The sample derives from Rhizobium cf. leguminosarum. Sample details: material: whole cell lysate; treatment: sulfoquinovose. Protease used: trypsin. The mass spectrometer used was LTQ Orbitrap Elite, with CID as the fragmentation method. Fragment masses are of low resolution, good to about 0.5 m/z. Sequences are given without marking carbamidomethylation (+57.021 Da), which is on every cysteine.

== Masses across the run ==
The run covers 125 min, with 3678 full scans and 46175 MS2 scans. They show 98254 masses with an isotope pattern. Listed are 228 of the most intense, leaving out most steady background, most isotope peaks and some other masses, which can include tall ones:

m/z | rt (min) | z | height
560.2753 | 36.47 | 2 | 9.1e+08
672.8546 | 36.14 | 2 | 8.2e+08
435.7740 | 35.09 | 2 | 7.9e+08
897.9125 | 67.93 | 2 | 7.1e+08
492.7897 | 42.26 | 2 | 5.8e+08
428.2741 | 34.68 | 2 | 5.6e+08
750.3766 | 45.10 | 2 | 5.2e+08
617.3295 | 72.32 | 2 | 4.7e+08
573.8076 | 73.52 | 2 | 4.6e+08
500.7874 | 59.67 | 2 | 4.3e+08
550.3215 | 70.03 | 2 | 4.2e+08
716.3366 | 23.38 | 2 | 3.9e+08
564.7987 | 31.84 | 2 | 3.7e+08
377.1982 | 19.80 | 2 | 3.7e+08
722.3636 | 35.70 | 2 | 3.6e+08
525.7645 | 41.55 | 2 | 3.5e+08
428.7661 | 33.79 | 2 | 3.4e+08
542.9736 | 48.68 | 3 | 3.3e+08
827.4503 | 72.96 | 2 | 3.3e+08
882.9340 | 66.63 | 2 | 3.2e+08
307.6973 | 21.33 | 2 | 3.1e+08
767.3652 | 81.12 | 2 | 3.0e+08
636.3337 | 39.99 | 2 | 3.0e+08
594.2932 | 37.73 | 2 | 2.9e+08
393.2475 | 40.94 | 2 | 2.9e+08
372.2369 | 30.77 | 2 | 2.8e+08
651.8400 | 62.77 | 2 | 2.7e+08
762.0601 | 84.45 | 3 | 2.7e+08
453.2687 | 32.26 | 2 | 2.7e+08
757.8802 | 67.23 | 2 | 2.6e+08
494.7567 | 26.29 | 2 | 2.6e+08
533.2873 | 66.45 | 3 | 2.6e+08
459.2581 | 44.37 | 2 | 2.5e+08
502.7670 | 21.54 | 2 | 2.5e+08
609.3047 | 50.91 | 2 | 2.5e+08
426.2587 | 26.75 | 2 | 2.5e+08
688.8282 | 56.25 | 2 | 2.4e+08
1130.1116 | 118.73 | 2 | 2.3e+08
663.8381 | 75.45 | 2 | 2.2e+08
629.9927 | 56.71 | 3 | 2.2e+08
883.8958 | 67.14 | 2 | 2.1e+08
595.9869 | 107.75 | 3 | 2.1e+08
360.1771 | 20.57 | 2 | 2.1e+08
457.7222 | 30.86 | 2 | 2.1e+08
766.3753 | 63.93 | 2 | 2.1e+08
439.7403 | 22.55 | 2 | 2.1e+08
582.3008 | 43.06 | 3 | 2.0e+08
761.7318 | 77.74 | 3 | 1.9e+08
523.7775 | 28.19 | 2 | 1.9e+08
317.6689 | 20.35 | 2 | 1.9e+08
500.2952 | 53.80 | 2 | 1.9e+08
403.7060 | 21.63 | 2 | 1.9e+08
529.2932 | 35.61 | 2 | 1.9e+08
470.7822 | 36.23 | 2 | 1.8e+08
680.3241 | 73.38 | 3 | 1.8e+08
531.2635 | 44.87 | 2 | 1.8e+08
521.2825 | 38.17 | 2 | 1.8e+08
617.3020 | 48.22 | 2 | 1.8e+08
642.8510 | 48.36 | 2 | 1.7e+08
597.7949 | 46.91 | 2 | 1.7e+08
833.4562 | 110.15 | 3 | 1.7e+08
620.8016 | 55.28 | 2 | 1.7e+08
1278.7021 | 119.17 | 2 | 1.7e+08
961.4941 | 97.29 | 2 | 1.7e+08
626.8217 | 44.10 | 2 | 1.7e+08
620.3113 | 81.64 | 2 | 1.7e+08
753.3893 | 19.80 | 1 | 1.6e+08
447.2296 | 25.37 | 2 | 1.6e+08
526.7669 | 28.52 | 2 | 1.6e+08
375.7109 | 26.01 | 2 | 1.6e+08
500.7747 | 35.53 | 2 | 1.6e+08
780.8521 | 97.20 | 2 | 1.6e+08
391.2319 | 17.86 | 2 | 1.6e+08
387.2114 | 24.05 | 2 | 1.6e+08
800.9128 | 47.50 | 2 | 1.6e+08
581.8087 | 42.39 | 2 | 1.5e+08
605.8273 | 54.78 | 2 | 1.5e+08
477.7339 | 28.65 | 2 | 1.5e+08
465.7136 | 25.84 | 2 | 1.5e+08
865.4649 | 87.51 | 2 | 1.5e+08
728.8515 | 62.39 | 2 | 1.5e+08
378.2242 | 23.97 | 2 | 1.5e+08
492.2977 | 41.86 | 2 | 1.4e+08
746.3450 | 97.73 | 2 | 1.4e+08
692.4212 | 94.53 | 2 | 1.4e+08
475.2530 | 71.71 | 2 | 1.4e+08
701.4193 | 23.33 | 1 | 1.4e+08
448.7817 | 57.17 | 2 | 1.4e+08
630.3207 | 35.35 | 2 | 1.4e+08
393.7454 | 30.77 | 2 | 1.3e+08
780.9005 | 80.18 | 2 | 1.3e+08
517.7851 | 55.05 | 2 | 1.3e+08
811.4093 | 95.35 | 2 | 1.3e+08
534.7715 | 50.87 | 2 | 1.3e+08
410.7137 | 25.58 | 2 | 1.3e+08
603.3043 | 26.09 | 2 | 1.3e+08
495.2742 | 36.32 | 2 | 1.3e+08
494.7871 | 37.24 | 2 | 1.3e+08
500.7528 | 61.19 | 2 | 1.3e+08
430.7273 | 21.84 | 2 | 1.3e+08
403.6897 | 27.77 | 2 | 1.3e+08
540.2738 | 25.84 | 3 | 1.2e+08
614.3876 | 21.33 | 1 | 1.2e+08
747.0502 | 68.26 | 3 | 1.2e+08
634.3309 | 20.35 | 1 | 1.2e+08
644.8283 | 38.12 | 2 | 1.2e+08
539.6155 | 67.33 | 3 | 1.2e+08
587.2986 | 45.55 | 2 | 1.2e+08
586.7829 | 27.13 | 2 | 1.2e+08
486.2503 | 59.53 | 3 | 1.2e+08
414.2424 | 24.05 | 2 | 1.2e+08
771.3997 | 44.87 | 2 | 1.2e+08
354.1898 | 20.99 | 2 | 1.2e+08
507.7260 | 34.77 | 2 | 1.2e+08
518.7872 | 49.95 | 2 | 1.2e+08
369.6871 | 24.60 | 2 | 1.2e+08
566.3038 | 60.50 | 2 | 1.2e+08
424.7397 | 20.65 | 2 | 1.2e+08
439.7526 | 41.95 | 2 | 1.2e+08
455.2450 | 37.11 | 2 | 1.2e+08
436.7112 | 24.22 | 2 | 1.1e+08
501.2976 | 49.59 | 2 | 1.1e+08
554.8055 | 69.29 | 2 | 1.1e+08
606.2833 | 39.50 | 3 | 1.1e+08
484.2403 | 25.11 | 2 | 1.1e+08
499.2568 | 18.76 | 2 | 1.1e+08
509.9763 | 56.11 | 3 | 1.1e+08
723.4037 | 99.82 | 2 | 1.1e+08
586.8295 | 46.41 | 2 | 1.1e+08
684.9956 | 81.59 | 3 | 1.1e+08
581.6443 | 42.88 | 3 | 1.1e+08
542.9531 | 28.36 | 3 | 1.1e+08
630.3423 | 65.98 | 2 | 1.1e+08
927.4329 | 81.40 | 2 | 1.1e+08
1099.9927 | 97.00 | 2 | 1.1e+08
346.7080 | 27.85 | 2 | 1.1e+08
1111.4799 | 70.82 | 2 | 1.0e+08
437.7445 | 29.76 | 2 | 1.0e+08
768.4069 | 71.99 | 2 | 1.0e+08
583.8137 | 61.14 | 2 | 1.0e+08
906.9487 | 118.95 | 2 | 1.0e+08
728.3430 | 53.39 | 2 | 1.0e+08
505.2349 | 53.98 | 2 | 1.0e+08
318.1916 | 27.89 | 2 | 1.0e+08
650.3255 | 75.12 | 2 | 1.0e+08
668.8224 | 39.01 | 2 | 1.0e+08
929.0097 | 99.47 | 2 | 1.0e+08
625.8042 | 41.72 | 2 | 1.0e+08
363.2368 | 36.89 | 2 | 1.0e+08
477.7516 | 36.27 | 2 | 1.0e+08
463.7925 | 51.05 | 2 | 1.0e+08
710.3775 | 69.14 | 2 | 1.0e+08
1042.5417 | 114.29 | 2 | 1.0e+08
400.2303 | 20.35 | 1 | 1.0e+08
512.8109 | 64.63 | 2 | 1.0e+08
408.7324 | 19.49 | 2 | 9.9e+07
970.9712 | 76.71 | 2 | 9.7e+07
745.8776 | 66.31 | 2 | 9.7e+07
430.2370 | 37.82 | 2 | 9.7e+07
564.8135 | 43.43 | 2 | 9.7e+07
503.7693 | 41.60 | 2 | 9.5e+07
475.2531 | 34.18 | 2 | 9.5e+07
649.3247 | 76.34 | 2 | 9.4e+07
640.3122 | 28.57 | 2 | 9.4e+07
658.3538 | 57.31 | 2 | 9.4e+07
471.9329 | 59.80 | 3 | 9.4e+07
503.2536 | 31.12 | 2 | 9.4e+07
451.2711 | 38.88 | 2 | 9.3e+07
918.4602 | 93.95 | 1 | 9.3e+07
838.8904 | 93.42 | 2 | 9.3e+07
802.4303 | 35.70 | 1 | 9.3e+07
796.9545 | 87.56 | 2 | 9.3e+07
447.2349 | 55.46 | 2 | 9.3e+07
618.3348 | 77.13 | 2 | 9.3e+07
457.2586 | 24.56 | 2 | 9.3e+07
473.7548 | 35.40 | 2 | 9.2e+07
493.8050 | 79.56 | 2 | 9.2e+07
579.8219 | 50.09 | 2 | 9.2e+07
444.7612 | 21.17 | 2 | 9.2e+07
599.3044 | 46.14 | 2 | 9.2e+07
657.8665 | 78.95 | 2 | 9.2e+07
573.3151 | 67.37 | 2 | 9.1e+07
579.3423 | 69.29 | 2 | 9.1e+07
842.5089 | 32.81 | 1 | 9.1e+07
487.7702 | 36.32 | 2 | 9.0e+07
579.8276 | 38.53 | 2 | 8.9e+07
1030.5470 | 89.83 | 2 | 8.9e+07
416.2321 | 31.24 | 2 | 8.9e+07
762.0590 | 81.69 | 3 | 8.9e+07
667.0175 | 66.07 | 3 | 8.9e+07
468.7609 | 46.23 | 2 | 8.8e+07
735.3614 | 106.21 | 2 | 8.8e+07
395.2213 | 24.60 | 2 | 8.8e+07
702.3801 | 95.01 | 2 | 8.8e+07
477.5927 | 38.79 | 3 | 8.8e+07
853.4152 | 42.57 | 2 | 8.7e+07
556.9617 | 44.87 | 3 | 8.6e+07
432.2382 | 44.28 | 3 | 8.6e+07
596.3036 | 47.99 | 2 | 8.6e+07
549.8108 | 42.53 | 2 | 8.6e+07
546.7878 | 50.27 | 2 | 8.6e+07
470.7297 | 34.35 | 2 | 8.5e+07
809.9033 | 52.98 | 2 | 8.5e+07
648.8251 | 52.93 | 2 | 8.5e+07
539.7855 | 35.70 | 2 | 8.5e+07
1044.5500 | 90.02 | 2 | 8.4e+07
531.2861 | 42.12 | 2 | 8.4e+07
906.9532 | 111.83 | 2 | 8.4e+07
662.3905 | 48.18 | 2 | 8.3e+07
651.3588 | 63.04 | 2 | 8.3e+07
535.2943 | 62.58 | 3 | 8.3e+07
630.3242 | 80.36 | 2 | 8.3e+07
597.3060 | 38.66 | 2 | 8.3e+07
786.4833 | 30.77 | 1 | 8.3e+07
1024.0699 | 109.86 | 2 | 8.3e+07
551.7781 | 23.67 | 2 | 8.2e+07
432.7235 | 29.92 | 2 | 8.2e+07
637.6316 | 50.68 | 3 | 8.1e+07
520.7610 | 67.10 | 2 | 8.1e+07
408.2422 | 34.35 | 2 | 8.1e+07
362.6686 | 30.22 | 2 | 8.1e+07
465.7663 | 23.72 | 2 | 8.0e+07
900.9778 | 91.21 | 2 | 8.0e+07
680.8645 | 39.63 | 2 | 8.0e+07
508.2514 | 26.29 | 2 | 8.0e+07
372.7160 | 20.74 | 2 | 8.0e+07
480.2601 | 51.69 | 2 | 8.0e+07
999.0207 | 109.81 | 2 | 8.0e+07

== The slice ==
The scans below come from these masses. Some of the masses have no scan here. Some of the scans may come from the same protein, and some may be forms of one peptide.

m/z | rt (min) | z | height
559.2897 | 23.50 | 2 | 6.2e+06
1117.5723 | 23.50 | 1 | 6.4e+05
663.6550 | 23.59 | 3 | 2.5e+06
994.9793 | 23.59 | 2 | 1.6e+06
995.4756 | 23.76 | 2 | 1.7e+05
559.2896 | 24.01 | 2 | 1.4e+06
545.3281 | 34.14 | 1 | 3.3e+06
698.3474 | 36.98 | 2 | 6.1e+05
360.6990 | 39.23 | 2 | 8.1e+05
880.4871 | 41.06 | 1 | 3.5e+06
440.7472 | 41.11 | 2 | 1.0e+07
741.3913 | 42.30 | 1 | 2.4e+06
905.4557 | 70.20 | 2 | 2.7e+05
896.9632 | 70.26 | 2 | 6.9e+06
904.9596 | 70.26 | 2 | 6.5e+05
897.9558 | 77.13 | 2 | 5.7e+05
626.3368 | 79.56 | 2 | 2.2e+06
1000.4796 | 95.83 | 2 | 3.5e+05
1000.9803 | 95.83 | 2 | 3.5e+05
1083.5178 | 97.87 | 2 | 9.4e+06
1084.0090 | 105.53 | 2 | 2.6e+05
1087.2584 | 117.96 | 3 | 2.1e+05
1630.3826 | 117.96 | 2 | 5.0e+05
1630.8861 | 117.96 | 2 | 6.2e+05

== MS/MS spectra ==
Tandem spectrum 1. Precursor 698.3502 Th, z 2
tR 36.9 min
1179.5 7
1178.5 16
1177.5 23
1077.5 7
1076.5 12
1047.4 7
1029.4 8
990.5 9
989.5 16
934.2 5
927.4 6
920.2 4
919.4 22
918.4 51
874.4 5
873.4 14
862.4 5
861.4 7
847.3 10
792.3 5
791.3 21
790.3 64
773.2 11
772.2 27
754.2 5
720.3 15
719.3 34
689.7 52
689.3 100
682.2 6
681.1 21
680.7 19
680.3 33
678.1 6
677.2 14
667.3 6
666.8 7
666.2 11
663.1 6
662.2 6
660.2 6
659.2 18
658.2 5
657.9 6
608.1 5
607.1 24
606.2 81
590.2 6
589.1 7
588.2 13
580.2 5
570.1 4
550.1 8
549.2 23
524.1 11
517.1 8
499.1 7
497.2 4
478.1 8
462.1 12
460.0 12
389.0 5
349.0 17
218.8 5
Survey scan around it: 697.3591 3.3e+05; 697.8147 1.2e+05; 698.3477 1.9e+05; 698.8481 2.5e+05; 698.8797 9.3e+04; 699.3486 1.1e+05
Call: SMTSAGAALGSLSSR - fairly high / AM[Oxidation]TSAGAALGSLSSR - very low
Another sequence also explains some of the peaks.
Identified fragments under the best match: 349.0 [y(3) +SSR]; 462.1 [y(4) +L]; 549.2 [y(5) +S]; 719.3 [y(7) +LG]; 790.3 [y(8) +A]; 861.4 [y(9) +A]; 918.4 [y(10) +G]; 989.5 [y(11) +A]; 1076.5 [y(12) +S]; 1177.5 [y(13) +T]; 218.8 [b(2) +SM]; 478.1 [b(5) +TSA]; 677.2 [b(8) +GAA]; 847.3 [b(10) +LG]; 934.2 [b(11) +S]; 1047.4 [b(12) +L]; 389.0 [b(4)-18]; 460.0 [b(5)-18]; 517.1 [b(6)-18]; 659.2 [b(8)-18]; 772.2 [b(9)-18]; 1029.4 [b(12)-18]; 588.2 [b(7)-18 or y(6)-18]; 606.2 [y(6) or b(7)]; 689.3 [parent-18^2+]; 550.1 [y(5) iso1]; 678.1 [b(8) iso1]; 720.3 [y(7) iso1]; 773.2 [b(9)-18 iso1]; 791.3 [y(8) iso1]; 919.4 [y(10) iso1]; 990.5 [y(11) iso1]; 1077.5 [y(12) iso1]; 1178.5 [y(13) iso1]

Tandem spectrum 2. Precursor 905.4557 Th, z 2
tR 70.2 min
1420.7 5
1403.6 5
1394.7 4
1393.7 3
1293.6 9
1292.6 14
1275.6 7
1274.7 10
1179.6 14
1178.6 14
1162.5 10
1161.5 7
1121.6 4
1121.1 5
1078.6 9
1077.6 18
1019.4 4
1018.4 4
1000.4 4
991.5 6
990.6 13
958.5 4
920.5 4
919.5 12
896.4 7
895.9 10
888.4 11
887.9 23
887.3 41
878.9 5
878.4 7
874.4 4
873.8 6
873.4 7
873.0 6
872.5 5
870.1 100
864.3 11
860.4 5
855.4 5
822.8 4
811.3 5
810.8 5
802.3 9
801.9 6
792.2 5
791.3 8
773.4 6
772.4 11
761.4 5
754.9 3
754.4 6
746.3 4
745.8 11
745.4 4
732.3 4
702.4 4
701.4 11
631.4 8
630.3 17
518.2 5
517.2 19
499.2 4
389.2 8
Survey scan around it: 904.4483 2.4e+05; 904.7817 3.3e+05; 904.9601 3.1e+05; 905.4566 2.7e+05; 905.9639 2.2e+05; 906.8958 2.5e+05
Call: TSINTNTSAM[Oxidation]AALQTLR picked at isotope +1 - medium / TSIN[Deamidated]TNTSAM[Oxidation]AALQTLR - very low
Identified fragments under the best match: 389.2 [y(3) +TLR]; 630.3 [y(5) +LQ]; 701.4 [y(6) +A]; 772.4 [y(7) +A]; 919.5 [y(8) +M[Oxidation]]; 990.6 [y(9) +A]; 1077.6 [y(10) +S]; 1178.6 [y(11) +T]; 1393.7 [y(13) +TN]; 732.3 [b(7)]; 1179.6 [b(12)]; 1420.7 [b(14) +LQ]; 872.5 [b(9)-18]; 873.4 [b(9)-17]; 1019.4 [b(10)-18]; 1162.5 [b(12)-17]; 1403.6 [b(14)-17]; 517.2 [b(5) or y(4)]; 1274.7 [y(12)-18 or b(13)-18]; 1292.6 [y(12) or b(13)]; 895.9 [parent-18^2+]; 702.4 [y(6) iso1]; 773.4 [y(7) iso1]; 920.5 [y(8) iso1]; 991.5 [y(9) iso1]; 1078.6 [y(10) iso1]; 1394.7 [y(13) iso1]

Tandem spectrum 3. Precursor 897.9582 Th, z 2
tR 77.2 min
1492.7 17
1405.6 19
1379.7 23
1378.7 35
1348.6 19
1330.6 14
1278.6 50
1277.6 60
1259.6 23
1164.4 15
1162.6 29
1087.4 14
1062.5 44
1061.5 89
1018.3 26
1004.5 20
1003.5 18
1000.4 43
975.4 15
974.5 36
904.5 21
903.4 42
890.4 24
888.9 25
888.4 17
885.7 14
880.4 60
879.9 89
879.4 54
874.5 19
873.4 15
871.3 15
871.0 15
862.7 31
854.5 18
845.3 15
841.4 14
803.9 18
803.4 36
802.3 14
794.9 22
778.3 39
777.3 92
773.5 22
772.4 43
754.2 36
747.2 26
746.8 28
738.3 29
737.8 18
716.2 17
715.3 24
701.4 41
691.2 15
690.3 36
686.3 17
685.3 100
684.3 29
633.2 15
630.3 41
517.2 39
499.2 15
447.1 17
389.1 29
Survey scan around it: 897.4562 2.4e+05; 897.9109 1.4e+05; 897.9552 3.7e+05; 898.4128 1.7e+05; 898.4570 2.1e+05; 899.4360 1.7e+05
Call: TSIN[Deamidated]TNTSAMAALQTLR picked at isotope +1 - low / TSINTN[Deamidated]TSAMAALQTLR picked at isotope +1 - very low
Identified fragments under the best match: 517.2 [y(4)]; 630.3 [y(5) +L]; 701.4 [y(6) +A]; 772.4 [y(7) +A]; 903.4 [y(8) +M]; 974.5 [y(9) +A]; 1061.5 [y(10) +S]; 1162.6 [y(11) +T]; 1492.7 [y(14) +N[Deamidated]TN]; 746.8 [y(14)^2+]; 803.4 [y(15)^2+ +I]; 1164.4 [b(12)]; 1277.6 [b(13) +L]; 1405.6 [b(14) +Q]; 499.2 [y(4)-18]; 684.3 [y(6)-17]; 715.3 [b(7)-18]; 802.3 [b(8)-18]; 873.4 [b(9)-18]; 1004.5 [b(10)-18]; 389.1 [y(3) or a(4)]; 1259.6 [b(13)-18 or y(12)-17]; 888.4 [parent-18^2+]; 773.5 [y(7) iso1]; 904.5 [y(8) iso1]; 975.4 [y(9) iso1]; 1062.5 [y(10) iso1]; 1278.6 [b(13) iso1]

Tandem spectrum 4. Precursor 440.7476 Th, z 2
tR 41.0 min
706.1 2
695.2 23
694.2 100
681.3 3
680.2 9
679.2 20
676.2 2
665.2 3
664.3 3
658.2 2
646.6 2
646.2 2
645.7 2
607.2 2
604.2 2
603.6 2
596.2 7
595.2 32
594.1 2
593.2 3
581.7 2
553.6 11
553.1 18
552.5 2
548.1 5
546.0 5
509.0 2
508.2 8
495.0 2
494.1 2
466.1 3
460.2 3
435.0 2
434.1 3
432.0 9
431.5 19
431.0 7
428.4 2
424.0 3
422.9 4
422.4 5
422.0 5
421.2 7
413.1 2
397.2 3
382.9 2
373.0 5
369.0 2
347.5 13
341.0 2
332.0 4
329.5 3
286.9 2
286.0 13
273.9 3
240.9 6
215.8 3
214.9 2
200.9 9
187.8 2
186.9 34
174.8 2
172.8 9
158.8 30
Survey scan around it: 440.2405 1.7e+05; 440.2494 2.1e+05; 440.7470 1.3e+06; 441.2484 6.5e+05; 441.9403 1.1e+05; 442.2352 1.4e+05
Call: SVVSSFVR - high
Identified fragments: 273.9 [y(2) +VR]; 421.2 [y(3) +F]; 508.2 [y(4) +S]; 595.2 [y(5) +S]; 694.2 [y(6) +V]; 347.5 [y(6)^2+]; 186.9 [b(2) +SV]; 286.0 [b(3) +V]; 373.0 [b(4) +S]; 460.2 [b(5) +S]; 706.1 [b(7) +FV]; 158.8 [a(2)]; 431.5 [parent-18^2+]; 509.0 [y(4) iso1]; 596.2 [y(5) iso1]; 695.2 [y(6) iso1]

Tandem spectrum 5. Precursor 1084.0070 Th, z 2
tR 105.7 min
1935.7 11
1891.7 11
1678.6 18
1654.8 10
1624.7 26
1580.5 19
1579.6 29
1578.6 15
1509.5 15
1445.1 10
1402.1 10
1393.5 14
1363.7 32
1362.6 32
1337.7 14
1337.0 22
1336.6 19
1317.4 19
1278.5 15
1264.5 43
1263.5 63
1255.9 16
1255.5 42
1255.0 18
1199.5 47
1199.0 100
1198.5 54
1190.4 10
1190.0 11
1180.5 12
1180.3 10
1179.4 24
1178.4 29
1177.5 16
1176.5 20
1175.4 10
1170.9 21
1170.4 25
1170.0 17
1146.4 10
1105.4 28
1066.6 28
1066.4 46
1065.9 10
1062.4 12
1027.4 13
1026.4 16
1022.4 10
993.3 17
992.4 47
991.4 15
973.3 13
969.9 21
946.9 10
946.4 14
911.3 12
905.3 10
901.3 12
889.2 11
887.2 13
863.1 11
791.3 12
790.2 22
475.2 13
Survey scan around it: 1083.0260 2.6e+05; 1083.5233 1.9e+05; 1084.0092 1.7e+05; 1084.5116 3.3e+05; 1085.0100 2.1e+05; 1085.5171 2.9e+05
Call: IDAQDDFVSALSDSIDSGVGR - high
Identified fragments: 475.2 [y(5)]; 790.2 [y(8) +SID]; 905.3 [y(9) +D]; 992.4 [y(10) +S]; 1105.4 [y(11) +L]; 1176.5 [y(12) +A]; 1263.5 [y(13) +S]; 1362.6 [y(14) +V]; 1509.5 [y(15) +F]; 1624.7 [y(16) +D]; 969.9 [y(19)^2+ +AQD]; 991.4 [b(9)]; 1062.4 [b(10) +A]; 1175.4 [b(11) +L]; 1935.7 [b(19)]; 887.2 [b(8)-17]; 973.3 [b(9)-18]; 791.3 [y(8) iso1]; 993.3 [y(10) iso1]; 1177.5 [y(12) iso1]; 1264.5 [y(13) iso1]; 1363.7 [y(14) iso1]

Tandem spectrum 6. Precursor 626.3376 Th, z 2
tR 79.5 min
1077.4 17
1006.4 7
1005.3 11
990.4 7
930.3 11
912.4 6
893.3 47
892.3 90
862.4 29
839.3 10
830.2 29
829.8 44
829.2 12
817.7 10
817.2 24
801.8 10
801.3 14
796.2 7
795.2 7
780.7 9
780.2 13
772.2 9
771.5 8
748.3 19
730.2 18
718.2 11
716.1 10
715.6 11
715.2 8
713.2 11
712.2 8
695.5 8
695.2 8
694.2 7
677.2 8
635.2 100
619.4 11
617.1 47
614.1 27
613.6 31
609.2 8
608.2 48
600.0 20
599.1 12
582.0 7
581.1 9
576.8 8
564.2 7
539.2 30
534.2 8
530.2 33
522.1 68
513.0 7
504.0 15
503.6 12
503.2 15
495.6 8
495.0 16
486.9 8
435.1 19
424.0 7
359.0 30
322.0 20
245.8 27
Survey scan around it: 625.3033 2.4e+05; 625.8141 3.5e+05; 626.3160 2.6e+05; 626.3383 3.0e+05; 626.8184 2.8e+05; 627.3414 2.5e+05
Call: SSSQNILSLFR - high
Identified fragments: 322.0 [y(2) +FR]; 435.1 [y(3) +L]; 522.1 [y(4) +S]; 635.2 [y(5) +L]; 748.3 [y(6) +I]; 862.4 [y(7) +N]; 990.4 [y(8) +Q]; 495.6 [y(8)^2+]; 539.2 [y(9)^2+ +S]; 504.0 [b(5)]; 730.2 [b(7) +IL]; 817.2 [b(8) +S]; 930.3 [b(9) +L]; 530.2 [y(9)-18^2+]; 599.1 [b(6)-18]; 600.0 [b(6)-17]; 712.2 [b(7)-18]; 713.2 [b(7)-17]; 912.4 [b(9)-18]; 1077.4 [y(9) or b(10)]

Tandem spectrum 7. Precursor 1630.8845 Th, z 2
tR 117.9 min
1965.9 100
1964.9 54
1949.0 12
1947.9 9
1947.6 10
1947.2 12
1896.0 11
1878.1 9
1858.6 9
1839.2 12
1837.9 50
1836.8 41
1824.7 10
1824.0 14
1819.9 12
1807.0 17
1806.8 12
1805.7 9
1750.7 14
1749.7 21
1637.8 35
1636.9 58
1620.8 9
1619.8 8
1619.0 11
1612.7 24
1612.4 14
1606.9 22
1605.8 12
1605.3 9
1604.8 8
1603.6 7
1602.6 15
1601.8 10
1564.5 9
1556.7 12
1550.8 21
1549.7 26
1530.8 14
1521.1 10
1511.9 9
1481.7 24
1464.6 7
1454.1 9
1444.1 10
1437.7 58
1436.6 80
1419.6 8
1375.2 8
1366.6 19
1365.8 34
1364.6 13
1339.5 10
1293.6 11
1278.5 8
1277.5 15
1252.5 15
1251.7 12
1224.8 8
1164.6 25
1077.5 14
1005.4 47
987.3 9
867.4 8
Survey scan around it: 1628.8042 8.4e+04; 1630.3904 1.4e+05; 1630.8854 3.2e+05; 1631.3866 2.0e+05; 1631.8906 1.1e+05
Call: LSALQTQQQLAIQSLSIANSSSQNILSLFR picked at isotope +1 - low / LSALQTQQQLAIQSLSIAN[Deamidated]SSSQNILSLFR - very low / LSALQTQQQLAIQ[Deamidated]SLSIANSSSQNILSLFR - very low
Either deamidation, or the instrument picked a heavier isotope.
Identified fragments under the best match: 1077.5 [y(9)]; 1251.7 [y(11) +SS]; 1365.8 [y(12) +N]; 1436.6 [y(13) +A]; 1549.7 [y(14) +I]; 1636.9 [y(15) +S]; 1836.8 [y(17) +SL]; 1964.9 [y(18) +Q]; 1824.0 [b(17)]; 1947.9 [y(18)-17]; 1605.8 [b(15)-18]; 1164.6 [y(10) or b(11)-18]; 1366.6 [y(12) iso1]; 1437.7 [y(13) iso1]; 1550.8 [y(14) iso1]; 1637.8 [y(15) iso1]; 1837.9 [y(17) iso1]; 1949.0 [y(18)-17 iso1]

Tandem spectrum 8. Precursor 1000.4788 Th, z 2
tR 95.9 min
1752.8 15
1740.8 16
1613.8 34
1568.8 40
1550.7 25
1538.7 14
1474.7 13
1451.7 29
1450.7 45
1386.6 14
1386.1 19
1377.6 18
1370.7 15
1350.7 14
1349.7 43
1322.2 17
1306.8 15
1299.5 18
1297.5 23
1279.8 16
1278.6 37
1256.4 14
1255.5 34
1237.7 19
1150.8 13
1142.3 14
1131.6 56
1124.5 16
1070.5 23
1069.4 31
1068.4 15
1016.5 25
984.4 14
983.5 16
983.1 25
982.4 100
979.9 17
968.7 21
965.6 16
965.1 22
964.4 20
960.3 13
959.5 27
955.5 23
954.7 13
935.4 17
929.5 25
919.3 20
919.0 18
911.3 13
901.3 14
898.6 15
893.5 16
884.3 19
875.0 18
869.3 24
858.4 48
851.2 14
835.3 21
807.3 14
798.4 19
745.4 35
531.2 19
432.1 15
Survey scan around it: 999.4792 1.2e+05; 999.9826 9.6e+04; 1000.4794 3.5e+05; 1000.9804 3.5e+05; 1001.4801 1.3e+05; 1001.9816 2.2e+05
Call: VDTAYTAM[Oxidation]DSAIDVVGDIK - high
Identified fragments: 531.2 [y(5)]; 745.4 [y(7) +DV]; 858.4 [y(8) +I]; 929.5 [y(9) +A]; 1016.5 [y(10) +S]; 1131.6 [y(11) +D]; 1278.6 [y(12) +M[Oxidation]]; 1349.7 [y(13) +A]; 1450.7 [y(14) +T]; 1613.8 [y(15) +Y]; 893.5 [y(17)^2+ +TA]; 869.3 [b(8)]; 1255.5 [b(12)]; 1370.7 [b(13) +D]; 1568.8 [b(15) +VV]; 1740.8 [b(17) +GD]; 1124.5 [b(11)-18]; 1550.7 [b(15)-18]; 1256.4 [b(12) iso1]; 1279.8 [y(12) iso1]; 1350.7 [y(13) iso1]; 1451.7 [y(14) iso1]

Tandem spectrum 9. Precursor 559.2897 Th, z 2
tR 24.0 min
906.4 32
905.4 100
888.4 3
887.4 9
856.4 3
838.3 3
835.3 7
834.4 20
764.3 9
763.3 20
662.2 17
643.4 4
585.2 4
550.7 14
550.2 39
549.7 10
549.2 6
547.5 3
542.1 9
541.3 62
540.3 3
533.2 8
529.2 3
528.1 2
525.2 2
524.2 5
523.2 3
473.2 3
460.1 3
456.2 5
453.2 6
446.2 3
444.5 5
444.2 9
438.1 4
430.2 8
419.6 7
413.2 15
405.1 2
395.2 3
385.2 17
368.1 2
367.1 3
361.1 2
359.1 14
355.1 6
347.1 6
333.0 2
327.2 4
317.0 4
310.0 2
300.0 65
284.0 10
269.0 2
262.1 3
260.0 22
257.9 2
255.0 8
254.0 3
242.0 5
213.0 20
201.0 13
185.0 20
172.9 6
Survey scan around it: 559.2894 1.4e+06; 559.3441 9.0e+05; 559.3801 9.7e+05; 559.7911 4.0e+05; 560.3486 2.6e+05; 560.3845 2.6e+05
Call: LVAATEDGVDK - high
Identified fragments: 262.1 [y(2) +DK]; 361.1 [y(3) +V]; 533.2 [y(5) +DG]; 662.2 [y(6) +E]; 763.3 [y(7) +T]; 834.4 [y(8) +A]; 905.4 [y(9) +A]; 213.0 [b(2) +LV]; 284.0 [b(3) +A]; 355.1 [b(4) +A]; 456.2 [b(5) +T]; 585.2 [b(6) +E]; 856.4 [b(9) +DGV]; 887.4 [y(9)-18]; 444.2 [y(9)-18^2+]; 438.1 [b(5)-18]; 838.3 [b(9)-18]; 185.0 [a(2)]; 327.2 [a(4)]; 550.2 [parent-18^2+]; 764.3 [y(7) iso1]; 835.3 [y(8) iso1]; 906.4 [y(9) iso1]

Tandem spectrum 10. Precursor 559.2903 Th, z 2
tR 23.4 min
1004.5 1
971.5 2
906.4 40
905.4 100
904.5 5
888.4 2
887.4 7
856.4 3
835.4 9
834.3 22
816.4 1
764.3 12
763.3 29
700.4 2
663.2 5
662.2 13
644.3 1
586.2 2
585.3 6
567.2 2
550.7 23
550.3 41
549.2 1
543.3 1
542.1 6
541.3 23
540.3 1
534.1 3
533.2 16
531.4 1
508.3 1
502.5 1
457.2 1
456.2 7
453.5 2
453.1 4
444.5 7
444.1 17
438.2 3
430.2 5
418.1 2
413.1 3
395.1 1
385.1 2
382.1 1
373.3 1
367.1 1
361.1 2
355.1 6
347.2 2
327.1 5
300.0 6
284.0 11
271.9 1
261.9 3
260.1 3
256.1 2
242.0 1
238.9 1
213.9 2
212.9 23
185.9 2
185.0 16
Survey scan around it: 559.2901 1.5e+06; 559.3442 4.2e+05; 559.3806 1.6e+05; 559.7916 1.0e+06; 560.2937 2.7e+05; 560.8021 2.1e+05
The same precursor as scan 9. Shared peaks include that scan's b(6), b(9), y(2), y(5), y(6), y(7), y(8) and y(9).
Call: LVAATEDGVDK - high
Identified fragments: 261.9 [y(2) +DK]; 533.2 [y(5) +DGV]; 662.2 [y(6) +E]; 763.3 [y(7) +T]; 834.3 [y(8) +A]; 905.4 [y(9) +A]; 453.1 [y(9)^2+]; 212.9 [b(2) +LV]; 284.0 [b(3) +A]; 355.1 [b(4) +A]; 456.2 [b(5) +T]; 585.3 [b(6) +E]; 856.4 [b(9) +DGV]; 887.4 [y(9)-18]; 444.1 [y(9)-18^2+]; 438.2 [b(5)-18]; 185.0 [a(2)]; 327.1 [a(4)]; 550.3 [parent-18^2+]; 457.2 [b(5) iso1]; 534.1 [y(5) iso1]; 586.2 [b(6) iso1]; 663.2 [y(6) iso1]; 764.3 [y(7) iso1]; 835.4 [y(8) iso1]; 906.4 [y(9) iso1]

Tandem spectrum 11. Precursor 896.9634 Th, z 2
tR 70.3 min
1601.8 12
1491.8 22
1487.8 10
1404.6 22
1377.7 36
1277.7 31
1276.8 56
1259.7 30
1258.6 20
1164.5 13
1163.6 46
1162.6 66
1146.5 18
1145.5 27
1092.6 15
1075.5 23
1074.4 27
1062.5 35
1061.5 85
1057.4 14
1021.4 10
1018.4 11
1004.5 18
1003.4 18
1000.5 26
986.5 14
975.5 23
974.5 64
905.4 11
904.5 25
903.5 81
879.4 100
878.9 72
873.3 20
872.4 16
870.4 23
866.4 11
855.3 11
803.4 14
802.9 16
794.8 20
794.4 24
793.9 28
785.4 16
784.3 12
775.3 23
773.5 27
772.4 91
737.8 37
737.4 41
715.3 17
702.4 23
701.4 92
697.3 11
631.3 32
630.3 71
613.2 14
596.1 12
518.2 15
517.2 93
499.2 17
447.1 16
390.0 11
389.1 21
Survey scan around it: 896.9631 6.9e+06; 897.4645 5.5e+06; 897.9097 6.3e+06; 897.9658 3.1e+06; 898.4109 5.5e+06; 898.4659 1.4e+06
Call: TSINTNTSAMAALQTLR - high
Identified fragments: 389.1 [y(3) +TLR]; 630.3 [y(5) +LQ]; 701.4 [y(6) +A]; 772.4 [y(7) +A]; 903.5 [y(8) +M]; 974.5 [y(9) +A]; 1061.5 [y(10) +S]; 1162.6 [y(11) +T]; 1276.8 [y(12) +N]; 1377.7 [y(13) +T]; 1491.8 [y(14) +N]; 802.9 [y(15)^2+ +I]; 1021.4 [b(10)]; 1092.6 [b(11) +A]; 1404.6 [b(14) +ALQ]; 499.2 [b(5)-18]; 613.2 [b(6)-18]; 715.3 [b(7)-17]; 872.4 [b(9)-18]; 873.3 [b(9)-17]; 1003.4 [b(10)-18]; 1074.4 [b(11)-18]; 1601.8 [b(16)-17]; 517.2 [b(5) or y(4)]; 1145.5 [b(12)-18 or y(11)-17]; 1258.6 [y(12)-18 or b(13)-18]; 702.4 [y(6) iso1]; 773.5 [y(7) iso1]; 904.5 [y(8) iso1]; 975.5 [y(9) iso1]; 1062.5 [y(10) iso1]; 1277.7 [y(12) iso1]

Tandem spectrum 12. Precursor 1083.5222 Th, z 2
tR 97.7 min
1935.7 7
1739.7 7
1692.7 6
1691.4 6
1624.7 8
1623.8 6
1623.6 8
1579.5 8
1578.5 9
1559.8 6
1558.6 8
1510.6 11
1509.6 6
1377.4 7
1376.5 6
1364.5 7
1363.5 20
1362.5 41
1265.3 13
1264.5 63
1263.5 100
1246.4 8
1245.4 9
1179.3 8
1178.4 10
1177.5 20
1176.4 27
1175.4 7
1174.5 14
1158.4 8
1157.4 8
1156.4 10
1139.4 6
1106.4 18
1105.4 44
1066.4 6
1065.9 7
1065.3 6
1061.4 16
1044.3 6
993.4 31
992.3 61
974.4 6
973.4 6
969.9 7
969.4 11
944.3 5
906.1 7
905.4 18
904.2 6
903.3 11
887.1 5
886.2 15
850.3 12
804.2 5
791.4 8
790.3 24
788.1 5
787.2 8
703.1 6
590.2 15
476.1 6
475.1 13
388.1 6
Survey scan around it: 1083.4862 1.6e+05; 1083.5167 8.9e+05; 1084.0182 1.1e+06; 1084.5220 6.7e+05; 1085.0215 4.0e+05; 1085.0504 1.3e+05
Call: IDAQDNFVSALSDSIDSGVGR - high
Identified fragments: 388.1 [y(4)]; 475.1 [y(5) +S]; 590.2 [y(6) +D]; 703.1 [y(7) +I]; 790.3 [y(8) +S]; 905.4 [y(9) +D]; 992.3 [y(10) +S]; 1105.4 [y(11) +L]; 1176.4 [y(12) +A]; 1263.5 [y(13) +S]; 1362.5 [y(14) +V]; 1509.6 [y(15) +F]; 1623.6 [y(16) +N]; 969.4 [y(19)^2+ +AQD]; 804.2 [b(7)]; 903.3 [b(8) +V]; 1061.4 [b(10) +SA]; 1174.5 [b(11) +L]; 1376.5 [b(13) +SD]; 1158.4 [y(12)-18]; 1245.4 [y(13)-18]; 787.2 [b(7)-17]; 886.2 [b(8)-17]; 973.4 [b(9)-17]; 1044.3 [b(10)-17]; 1156.4 [b(11)-18]; 1558.6 [b(15)-18]; 788.1 [b(7)-17 iso1]; 791.4 [y(8) iso1]; 887.1 [b(8)-17 iso1]; 904.2 [b(8) iso1]; 993.4 [y(10) iso1]; 1106.4 [y(11) iso1]; 1175.4 [b(11) iso1]; 1177.5 [y(12) iso1]; 1264.5 [y(13) iso1]; 1363.5 [y(14) iso1]; 1559.8 [b(15)-18 iso1]

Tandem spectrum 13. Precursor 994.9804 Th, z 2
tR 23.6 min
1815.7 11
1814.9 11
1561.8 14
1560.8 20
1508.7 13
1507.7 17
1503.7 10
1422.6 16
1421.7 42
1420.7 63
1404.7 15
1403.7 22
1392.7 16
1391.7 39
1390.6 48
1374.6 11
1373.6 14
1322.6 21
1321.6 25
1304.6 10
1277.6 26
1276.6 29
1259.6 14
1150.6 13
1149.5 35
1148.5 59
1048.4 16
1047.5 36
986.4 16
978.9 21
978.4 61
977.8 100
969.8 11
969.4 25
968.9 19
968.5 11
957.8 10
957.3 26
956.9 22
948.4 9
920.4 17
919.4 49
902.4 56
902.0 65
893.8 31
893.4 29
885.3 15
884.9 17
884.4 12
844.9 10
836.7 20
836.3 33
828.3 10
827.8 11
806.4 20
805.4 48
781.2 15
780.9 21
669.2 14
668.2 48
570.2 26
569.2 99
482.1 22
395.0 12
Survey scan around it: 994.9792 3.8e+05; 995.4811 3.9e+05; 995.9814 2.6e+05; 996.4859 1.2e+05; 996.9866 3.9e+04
Call: SVNQGLNQTQNHVSSGYR - high
Identified fragments: 482.1 [y(4)]; 569.2 [y(5) +S]; 668.2 [y(6) +V]; 805.4 [y(7) +H]; 919.4 [y(8) +N]; 1047.5 [y(9) +Q]; 1148.5 [y(10) +T]; 1276.6 [y(11) +Q]; 1390.6 [y(12) +N]; 1503.7 [y(13) +L]; 1560.8 [y(14) +G]; 780.9 [y(14)^2+]; 844.9 [y(15)^2+ +Q]; 902.0 [y(16)^2+ +N]; 1321.6 [b(12)]; 1420.7 [b(13) +V]; 1507.7 [b(14) +S]; 1814.9 [b(17) +SGY]; 1259.6 [y(11)-17]; 1373.6 [y(12)-17]; 1304.6 [b(12)-17]; 1403.7 [b(13)-17]; 570.2 [y(5) iso1]; 669.2 [y(6) iso1]; 806.4 [y(7) iso1]; 920.4 [y(8) iso1]; 1048.4 [y(9) iso1]; 1149.5 [y(10) iso1]; 1277.6 [y(11) iso1]; 1322.6 [b(12) iso1]; 1374.6 [y(12)-17 iso1]; 1391.7 [y(12) iso1]; 1404.7 [b(13)-17 iso1]; 1421.7 [b(13) iso1]; 1508.7 [b(14) iso1]; 1561.8 [y(14) iso1]; 1815.7 [b(17) iso1]

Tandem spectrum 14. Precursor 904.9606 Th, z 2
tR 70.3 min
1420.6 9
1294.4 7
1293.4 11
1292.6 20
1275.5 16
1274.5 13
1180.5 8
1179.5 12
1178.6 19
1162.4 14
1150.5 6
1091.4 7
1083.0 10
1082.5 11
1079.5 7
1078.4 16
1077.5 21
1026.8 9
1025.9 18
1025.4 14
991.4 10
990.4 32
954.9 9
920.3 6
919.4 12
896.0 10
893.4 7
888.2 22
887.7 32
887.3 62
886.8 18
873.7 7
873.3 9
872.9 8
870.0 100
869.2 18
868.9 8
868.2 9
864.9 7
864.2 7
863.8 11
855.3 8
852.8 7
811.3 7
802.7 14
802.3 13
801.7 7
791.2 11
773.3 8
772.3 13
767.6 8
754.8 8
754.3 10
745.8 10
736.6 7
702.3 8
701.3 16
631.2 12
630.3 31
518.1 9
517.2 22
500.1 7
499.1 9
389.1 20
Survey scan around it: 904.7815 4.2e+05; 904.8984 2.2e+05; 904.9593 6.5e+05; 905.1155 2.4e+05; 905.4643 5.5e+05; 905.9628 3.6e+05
Compared with scan 11, the neutral mass is about 15.99 Da heavier. Recurring here: that scan's y(3), y(5), y(6) and y(7). Shifted by that mass: that scan's b(14) to 1420.6, y(8) to 919.4, y(9) to 990.4, y(10) to 1077.5, y(11) to 1178.6.
Call: TSINTNTSAM[Oxidation]AALQTLR - high
Identified fragments: 389.1 [y(3) +TLR]; 630.3 [y(5) +LQ]; 701.3 [y(6) +A]; 772.3 [y(7) +A]; 919.4 [y(8) +M[Oxidation]]; 990.4 [y(9) +A]; 1077.5 [y(10) +S]; 1178.6 [y(11) +T]; 1292.6 [y(12) +N]; 754.8 [y(14)^2+ +NT]; 811.3 [y(15)^2+ +I]; 631.2 [b(6)]; 1420.6 [b(14)]; 499.1 [b(5)-18]; 802.3 [b(8)-17]; 873.3 [b(9)-17]; 1091.4 [b(11)-17]; 1162.4 [b(12)-17]; 1274.5 [b(13)-18]; 1275.5 [b(13)-17]; 517.2 [b(5) or y(4)]; 896.0 [parent-18^2+]; 702.3 [y(6) iso1]; 773.3 [y(7) iso1]; 920.3 [y(8) iso1]; 991.4 [y(9) iso1]; 1078.4 [y(10) iso1]; 1293.4 [y(12) iso1]

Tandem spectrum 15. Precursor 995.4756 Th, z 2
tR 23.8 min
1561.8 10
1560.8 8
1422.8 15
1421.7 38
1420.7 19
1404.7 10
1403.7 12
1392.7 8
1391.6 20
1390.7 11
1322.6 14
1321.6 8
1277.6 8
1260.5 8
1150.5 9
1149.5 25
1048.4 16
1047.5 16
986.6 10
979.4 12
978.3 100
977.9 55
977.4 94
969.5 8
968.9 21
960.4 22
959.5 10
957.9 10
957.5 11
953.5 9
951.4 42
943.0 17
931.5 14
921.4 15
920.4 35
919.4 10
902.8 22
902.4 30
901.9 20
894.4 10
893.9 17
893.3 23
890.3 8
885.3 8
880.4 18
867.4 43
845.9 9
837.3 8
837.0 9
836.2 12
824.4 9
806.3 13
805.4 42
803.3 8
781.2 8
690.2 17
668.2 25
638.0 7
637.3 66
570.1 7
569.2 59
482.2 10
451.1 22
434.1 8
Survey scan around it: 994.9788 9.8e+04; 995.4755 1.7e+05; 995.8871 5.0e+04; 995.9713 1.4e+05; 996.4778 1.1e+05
Against scan 13, this peptide measures about 0.99 Da heavier. The peaks in common include that scan's y(4), y(5), y(6) and y(7).
Call: SVNQGLNQTQN[Deamidated]HVSSGYR - fairly high / SVNQGLNQTQ[Deamidated]NHVSSGYR - very low
Too few site-determining ions to place the modification firmly.
Identified fragments under the best match: 482.2 [y(4)]; 569.2 [y(5) +S]; 668.2 [y(6) +V]; 805.4 [y(7) +H]; 920.4 [y(8) +N[Deamidated]]; 1048.4 [y(9) +Q]; 1149.5 [y(10) +T]; 1277.6 [y(11) +Q]; 1391.6 [y(12) +N]; 1561.8 [y(14) +GL]; 1322.6 [b(12)]; 1421.7 [b(13) +V]; 1260.5 [y(11)-17]; 824.4 [b(8)-17]; 1403.7 [b(13)-18]; 902.4 [y(8)-18 or y(16)^2+]; 986.6 [parent-18^2+]; 570.1 [y(5) iso1]; 806.3 [y(7) iso1]; 921.4 [y(8) iso1]; 1150.5 [y(10) iso1]; 1392.7 [y(12) iso1]; 1404.7 [b(13)-18 iso1]; 1422.8 [b(13) iso1]

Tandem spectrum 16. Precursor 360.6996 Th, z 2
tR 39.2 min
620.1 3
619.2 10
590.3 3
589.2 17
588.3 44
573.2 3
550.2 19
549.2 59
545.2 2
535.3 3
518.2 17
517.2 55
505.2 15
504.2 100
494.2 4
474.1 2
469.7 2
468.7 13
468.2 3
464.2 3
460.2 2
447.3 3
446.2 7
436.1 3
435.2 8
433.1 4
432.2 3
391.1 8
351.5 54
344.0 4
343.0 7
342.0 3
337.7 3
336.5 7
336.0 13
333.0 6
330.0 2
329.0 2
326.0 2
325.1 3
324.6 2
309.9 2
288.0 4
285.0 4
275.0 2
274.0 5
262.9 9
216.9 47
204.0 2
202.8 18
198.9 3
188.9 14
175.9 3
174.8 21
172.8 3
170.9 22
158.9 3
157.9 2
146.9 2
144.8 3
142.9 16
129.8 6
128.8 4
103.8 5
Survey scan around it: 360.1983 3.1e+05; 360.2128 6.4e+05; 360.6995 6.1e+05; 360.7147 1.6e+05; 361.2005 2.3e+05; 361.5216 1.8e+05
Call: no peptide assigned

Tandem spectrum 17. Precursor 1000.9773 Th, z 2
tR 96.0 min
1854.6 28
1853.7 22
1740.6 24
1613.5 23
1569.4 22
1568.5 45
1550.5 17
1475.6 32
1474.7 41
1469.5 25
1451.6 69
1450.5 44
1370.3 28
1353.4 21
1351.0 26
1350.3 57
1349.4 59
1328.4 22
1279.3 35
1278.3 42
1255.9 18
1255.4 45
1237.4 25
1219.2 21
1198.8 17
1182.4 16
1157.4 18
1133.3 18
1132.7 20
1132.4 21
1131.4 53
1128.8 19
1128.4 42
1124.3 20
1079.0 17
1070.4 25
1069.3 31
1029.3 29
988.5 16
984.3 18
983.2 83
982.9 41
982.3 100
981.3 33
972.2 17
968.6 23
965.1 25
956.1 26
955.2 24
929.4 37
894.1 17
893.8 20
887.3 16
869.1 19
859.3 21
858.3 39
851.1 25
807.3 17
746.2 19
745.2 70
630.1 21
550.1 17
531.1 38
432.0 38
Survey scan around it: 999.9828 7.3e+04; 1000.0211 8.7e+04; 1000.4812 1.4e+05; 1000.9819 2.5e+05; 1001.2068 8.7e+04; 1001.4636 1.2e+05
Call: VDTAYTAM[Oxidation]DSAIDVVGDIK picked at isotope +1 - high
Identified fragments: 432.0 [y(4)]; 531.1 [y(5) +V]; 630.1 [y(6) +V]; 745.2 [y(7) +D]; 858.3 [y(8) +I]; 929.4 [y(9) +A]; 1131.4 [y(11) +DS]; 1278.3 [y(12) +M[Oxidation]]; 1349.4 [y(13) +A]; 1450.5 [y(14) +T]; 1613.5 [y(15) +Y]; 807.3 [y(15)^2+]; 893.8 [y(17)^2+ +TA]; 550.1 [b(5)]; 869.1 [b(8) +TAM[Oxidation]]; 1255.4 [b(12)]; 1370.3 [b(13) +D]; 1469.5 [b(14) +V]; 1568.5 [b(15) +V]; 1740.6 [b(17) +GD]; 1853.7 [b(18) +I]; 851.1 [b(8)-18]; 1124.3 [b(11)-18]; 1237.4 [b(12)-18]; 1550.5 [b(15)-18]; 746.2 [y(7) iso1]; 859.3 [y(8) iso1]; 1132.4 [y(11) iso1]; 1279.3 [y(12) iso1]; 1350.3 [y(13) iso1]; 1569.4 [b(15) iso1]; 1854.6 [b(18) iso1]

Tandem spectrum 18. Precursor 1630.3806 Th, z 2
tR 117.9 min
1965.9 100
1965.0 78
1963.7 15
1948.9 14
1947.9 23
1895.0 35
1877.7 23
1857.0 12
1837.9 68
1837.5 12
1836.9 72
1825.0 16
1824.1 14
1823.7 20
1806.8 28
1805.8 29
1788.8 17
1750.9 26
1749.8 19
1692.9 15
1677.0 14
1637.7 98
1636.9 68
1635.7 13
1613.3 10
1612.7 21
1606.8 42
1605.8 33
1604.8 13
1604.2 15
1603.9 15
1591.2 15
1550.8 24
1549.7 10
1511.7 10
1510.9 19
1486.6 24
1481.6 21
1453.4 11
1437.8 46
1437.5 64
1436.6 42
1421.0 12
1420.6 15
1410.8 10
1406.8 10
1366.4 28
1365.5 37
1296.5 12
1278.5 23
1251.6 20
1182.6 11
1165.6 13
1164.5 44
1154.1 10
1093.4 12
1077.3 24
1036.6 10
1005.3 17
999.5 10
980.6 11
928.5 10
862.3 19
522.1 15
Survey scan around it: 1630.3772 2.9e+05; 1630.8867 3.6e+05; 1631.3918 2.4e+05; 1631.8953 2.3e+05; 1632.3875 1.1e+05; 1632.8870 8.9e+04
Call: LSALQTQQQLAIQSLSIANSSSQNILSLFR - fairly high
Identified fragments: 522.1 [y(4)]; 862.3 [y(7) +NIL]; 1077.3 [y(9) +SQ]; 1164.5 [y(10) +S]; 1251.6 [y(11) +S]; 1365.5 [y(12) +N]; 1436.6 [y(13) +A]; 1549.7 [y(14) +I]; 1636.9 [y(15) +S]; 1749.8 [y(16) +L]; 1836.9 [y(17) +S]; 1965.0 [y(18) +Q]; 1182.6 [b(11)]; 1510.9 [b(14) +IQS]; 1824.1 [b(17) +LSI]; 1895.0 [b(18) +A]; 1947.9 [y(18)-17]; 1093.4 [b(10)-18]; 1278.5 [b(12)-17]; 1406.8 [b(13)-17]; 1605.8 [b(15)-18]; 1606.8 [b(15)-17]; 1692.9 [b(16)-18]; 1805.8 [b(17)-18]; 1366.4 [y(12) iso1]; 1806.8 [b(17)-18 iso1]; 1825.0 [b(17) iso1]; 1948.9 [y(18)-17 iso1]; 1965.9 [y(18) iso1]

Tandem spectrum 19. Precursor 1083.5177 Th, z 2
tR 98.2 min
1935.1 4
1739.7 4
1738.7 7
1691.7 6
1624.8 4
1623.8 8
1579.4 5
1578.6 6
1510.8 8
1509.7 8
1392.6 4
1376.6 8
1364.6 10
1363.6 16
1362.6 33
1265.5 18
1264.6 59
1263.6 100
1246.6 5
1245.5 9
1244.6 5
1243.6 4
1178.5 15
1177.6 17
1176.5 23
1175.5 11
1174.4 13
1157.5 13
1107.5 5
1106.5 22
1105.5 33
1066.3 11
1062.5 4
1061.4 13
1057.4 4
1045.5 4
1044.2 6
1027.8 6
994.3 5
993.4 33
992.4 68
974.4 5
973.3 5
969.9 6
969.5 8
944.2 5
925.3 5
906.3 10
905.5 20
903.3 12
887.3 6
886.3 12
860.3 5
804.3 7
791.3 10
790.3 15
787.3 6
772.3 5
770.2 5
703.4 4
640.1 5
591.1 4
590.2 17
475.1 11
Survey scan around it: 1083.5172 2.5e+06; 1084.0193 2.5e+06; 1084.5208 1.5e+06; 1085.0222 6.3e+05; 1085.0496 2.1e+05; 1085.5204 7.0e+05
The same precursor as scan 12. Recurring here: that scan's y(10), y(11), y(12), y(13), y(14), y(15), y(16) and y(19)^2+.
Call: IDAQDNFVSALSDSIDSGVGR - high
Identified fragments: 475.1 [y(5)]; 590.2 [y(6) +D]; 703.4 [y(7) +I]; 790.3 [y(8) +S]; 905.5 [y(9) +D]; 992.4 [y(10) +S]; 1105.5 [y(11) +L]; 1176.5 [y(12) +A]; 1263.6 [y(13) +S]; 1362.6 [y(14) +V]; 1509.7 [y(15) +F]; 1623.8 [y(16) +N]; 1738.7 [y(17) +D]; 969.5 [y(19)^2+ +AQ]; 804.3 [b(7)]; 903.3 [b(8) +V]; 1061.4 [b(10) +SA]; 1174.4 [b(11) +L]; 1376.6 [b(13) +SD]; 1691.7 [b(16) +SID]; 772.3 [y(8)-18]; 1245.5 [y(13)-18]; 640.1 [b(6)-17]; 787.3 [b(7)-17]; 886.3 [b(8)-17]; 973.3 [b(9)-17]; 1157.5 [b(11)-17]; 1243.6 [b(12)-18]; 1244.6 [b(12)-17]; 591.1 [y(6) iso1]; 906.3 [y(9) iso1]; 993.4 [y(10) iso1]; 1062.5 [b(10) iso1]; 1106.5 [y(11) iso1]; 1175.5 [b(11) iso1]; 1177.6 [y(12) iso1]; 1264.6 [y(13) iso1]; 1363.6 [y(14) iso1]; 1510.8 [y(15) iso1]; 1624.8 [y(16) iso1]; 1739.7 [y(17) iso1]

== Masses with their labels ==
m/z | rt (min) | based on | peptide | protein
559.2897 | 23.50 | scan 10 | LVAATEDGVDK | Flagellin (A0A7Y2R5M4) (or a close relative)
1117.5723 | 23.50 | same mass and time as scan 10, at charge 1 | LVAATEDGVDK | Flagellin (A0A7Y2R5M4) (or a close relative)
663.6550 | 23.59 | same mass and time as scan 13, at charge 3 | SVNQGLNQTQNHVSSGYR | Flagellin (A0A7Y2R5M4)
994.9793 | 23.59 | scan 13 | SVNQGLNQTQNHVSSGYR | Flagellin (A0A7Y2R5M4)
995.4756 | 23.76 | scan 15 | SVNQGLNQTQN[Deamidated]HVSSGYR (site uncertain) | Flagellin (A0A7Y2R5M4)
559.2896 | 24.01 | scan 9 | LVAATEDGVDK | Flagellin (A0A7Y2R5M4) (or a close relative)
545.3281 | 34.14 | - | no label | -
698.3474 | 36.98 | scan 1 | SMTSAGAALGSLSSR | -
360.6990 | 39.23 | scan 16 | no label | -
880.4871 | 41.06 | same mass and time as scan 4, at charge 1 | SVVSSFVR | Flagellin (A0A7Y2R5M4)
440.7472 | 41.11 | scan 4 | SVVSSFVR | Flagellin (A0A7Y2R5M4)
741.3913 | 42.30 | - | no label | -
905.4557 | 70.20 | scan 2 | TSINTNTSAM[Oxidation]AALQTLR picked at isotope +1 (modification uncertain) | Flagellin (A0A7Y2R5M4)
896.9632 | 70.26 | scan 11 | TSINTNTSAMAALQTLR | Flagellin (A0A7Y2R5M4)
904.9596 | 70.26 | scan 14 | TSINTNTSAM[Oxidation]AALQTLR | Flagellin (A0A7Y2R5M4)
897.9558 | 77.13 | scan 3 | TSIN[Deamidated]TNTSAMAALQTLR picked at isotope +1 (uncertain) | Flagellin (A0A7Y2R5M4)
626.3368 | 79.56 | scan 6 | SSSQNILSLFR | Flagellin (A0A7Y2R5M4)
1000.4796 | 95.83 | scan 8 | VDTAYTAM[Oxidation]DSAIDVVGDIK | Flagellin (A0A7Y2R5M4)
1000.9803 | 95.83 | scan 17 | VDTAYTAM[Oxidation]DSAIDVVGDIK picked at isotope +1 | Flagellin (A0A7Y2R5M4)
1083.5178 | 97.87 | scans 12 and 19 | IDAQDNFVSALSDSIDSGVGR | Flagellin (A0A7Y2R5M4)
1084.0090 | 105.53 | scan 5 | IDAQDDFVSALSDSIDSGVGR | Flagellin (A0A7Y2R5M4) (or a close relative)
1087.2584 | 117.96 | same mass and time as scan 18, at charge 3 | LSALQTQQQLAIQSLSIANSSSQNILSLFR | Flagellin (A0A7Y2R5M4)
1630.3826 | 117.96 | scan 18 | LSALQTQQQLAIQSLSIANSSSQNILSLFR | Flagellin (A0A7Y2R5M4)
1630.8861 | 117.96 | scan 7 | LSALQTQQQLAIQSLSIANSSSQNILSLFR picked at isotope +1 (only a guess) | Flagellin (A0A7Y2R5M4), if the peptide is right

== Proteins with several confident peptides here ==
- Scans 2, 3, 4, 5, 6, 8, 9, 10, 11, 12, 13, 14, 15, 17, 18 and 19: 9 peptides of Flagellin (HLI17_15795, A0A7Y2R5M4, Rhizobium laguerreae). These scans cover residues 2-36, 74-92, 95-105, 142-149, 239-259 and 272-301 of its 301 residues. 2 of the peptides could also come from a close relative. Scan 7 may belong here too.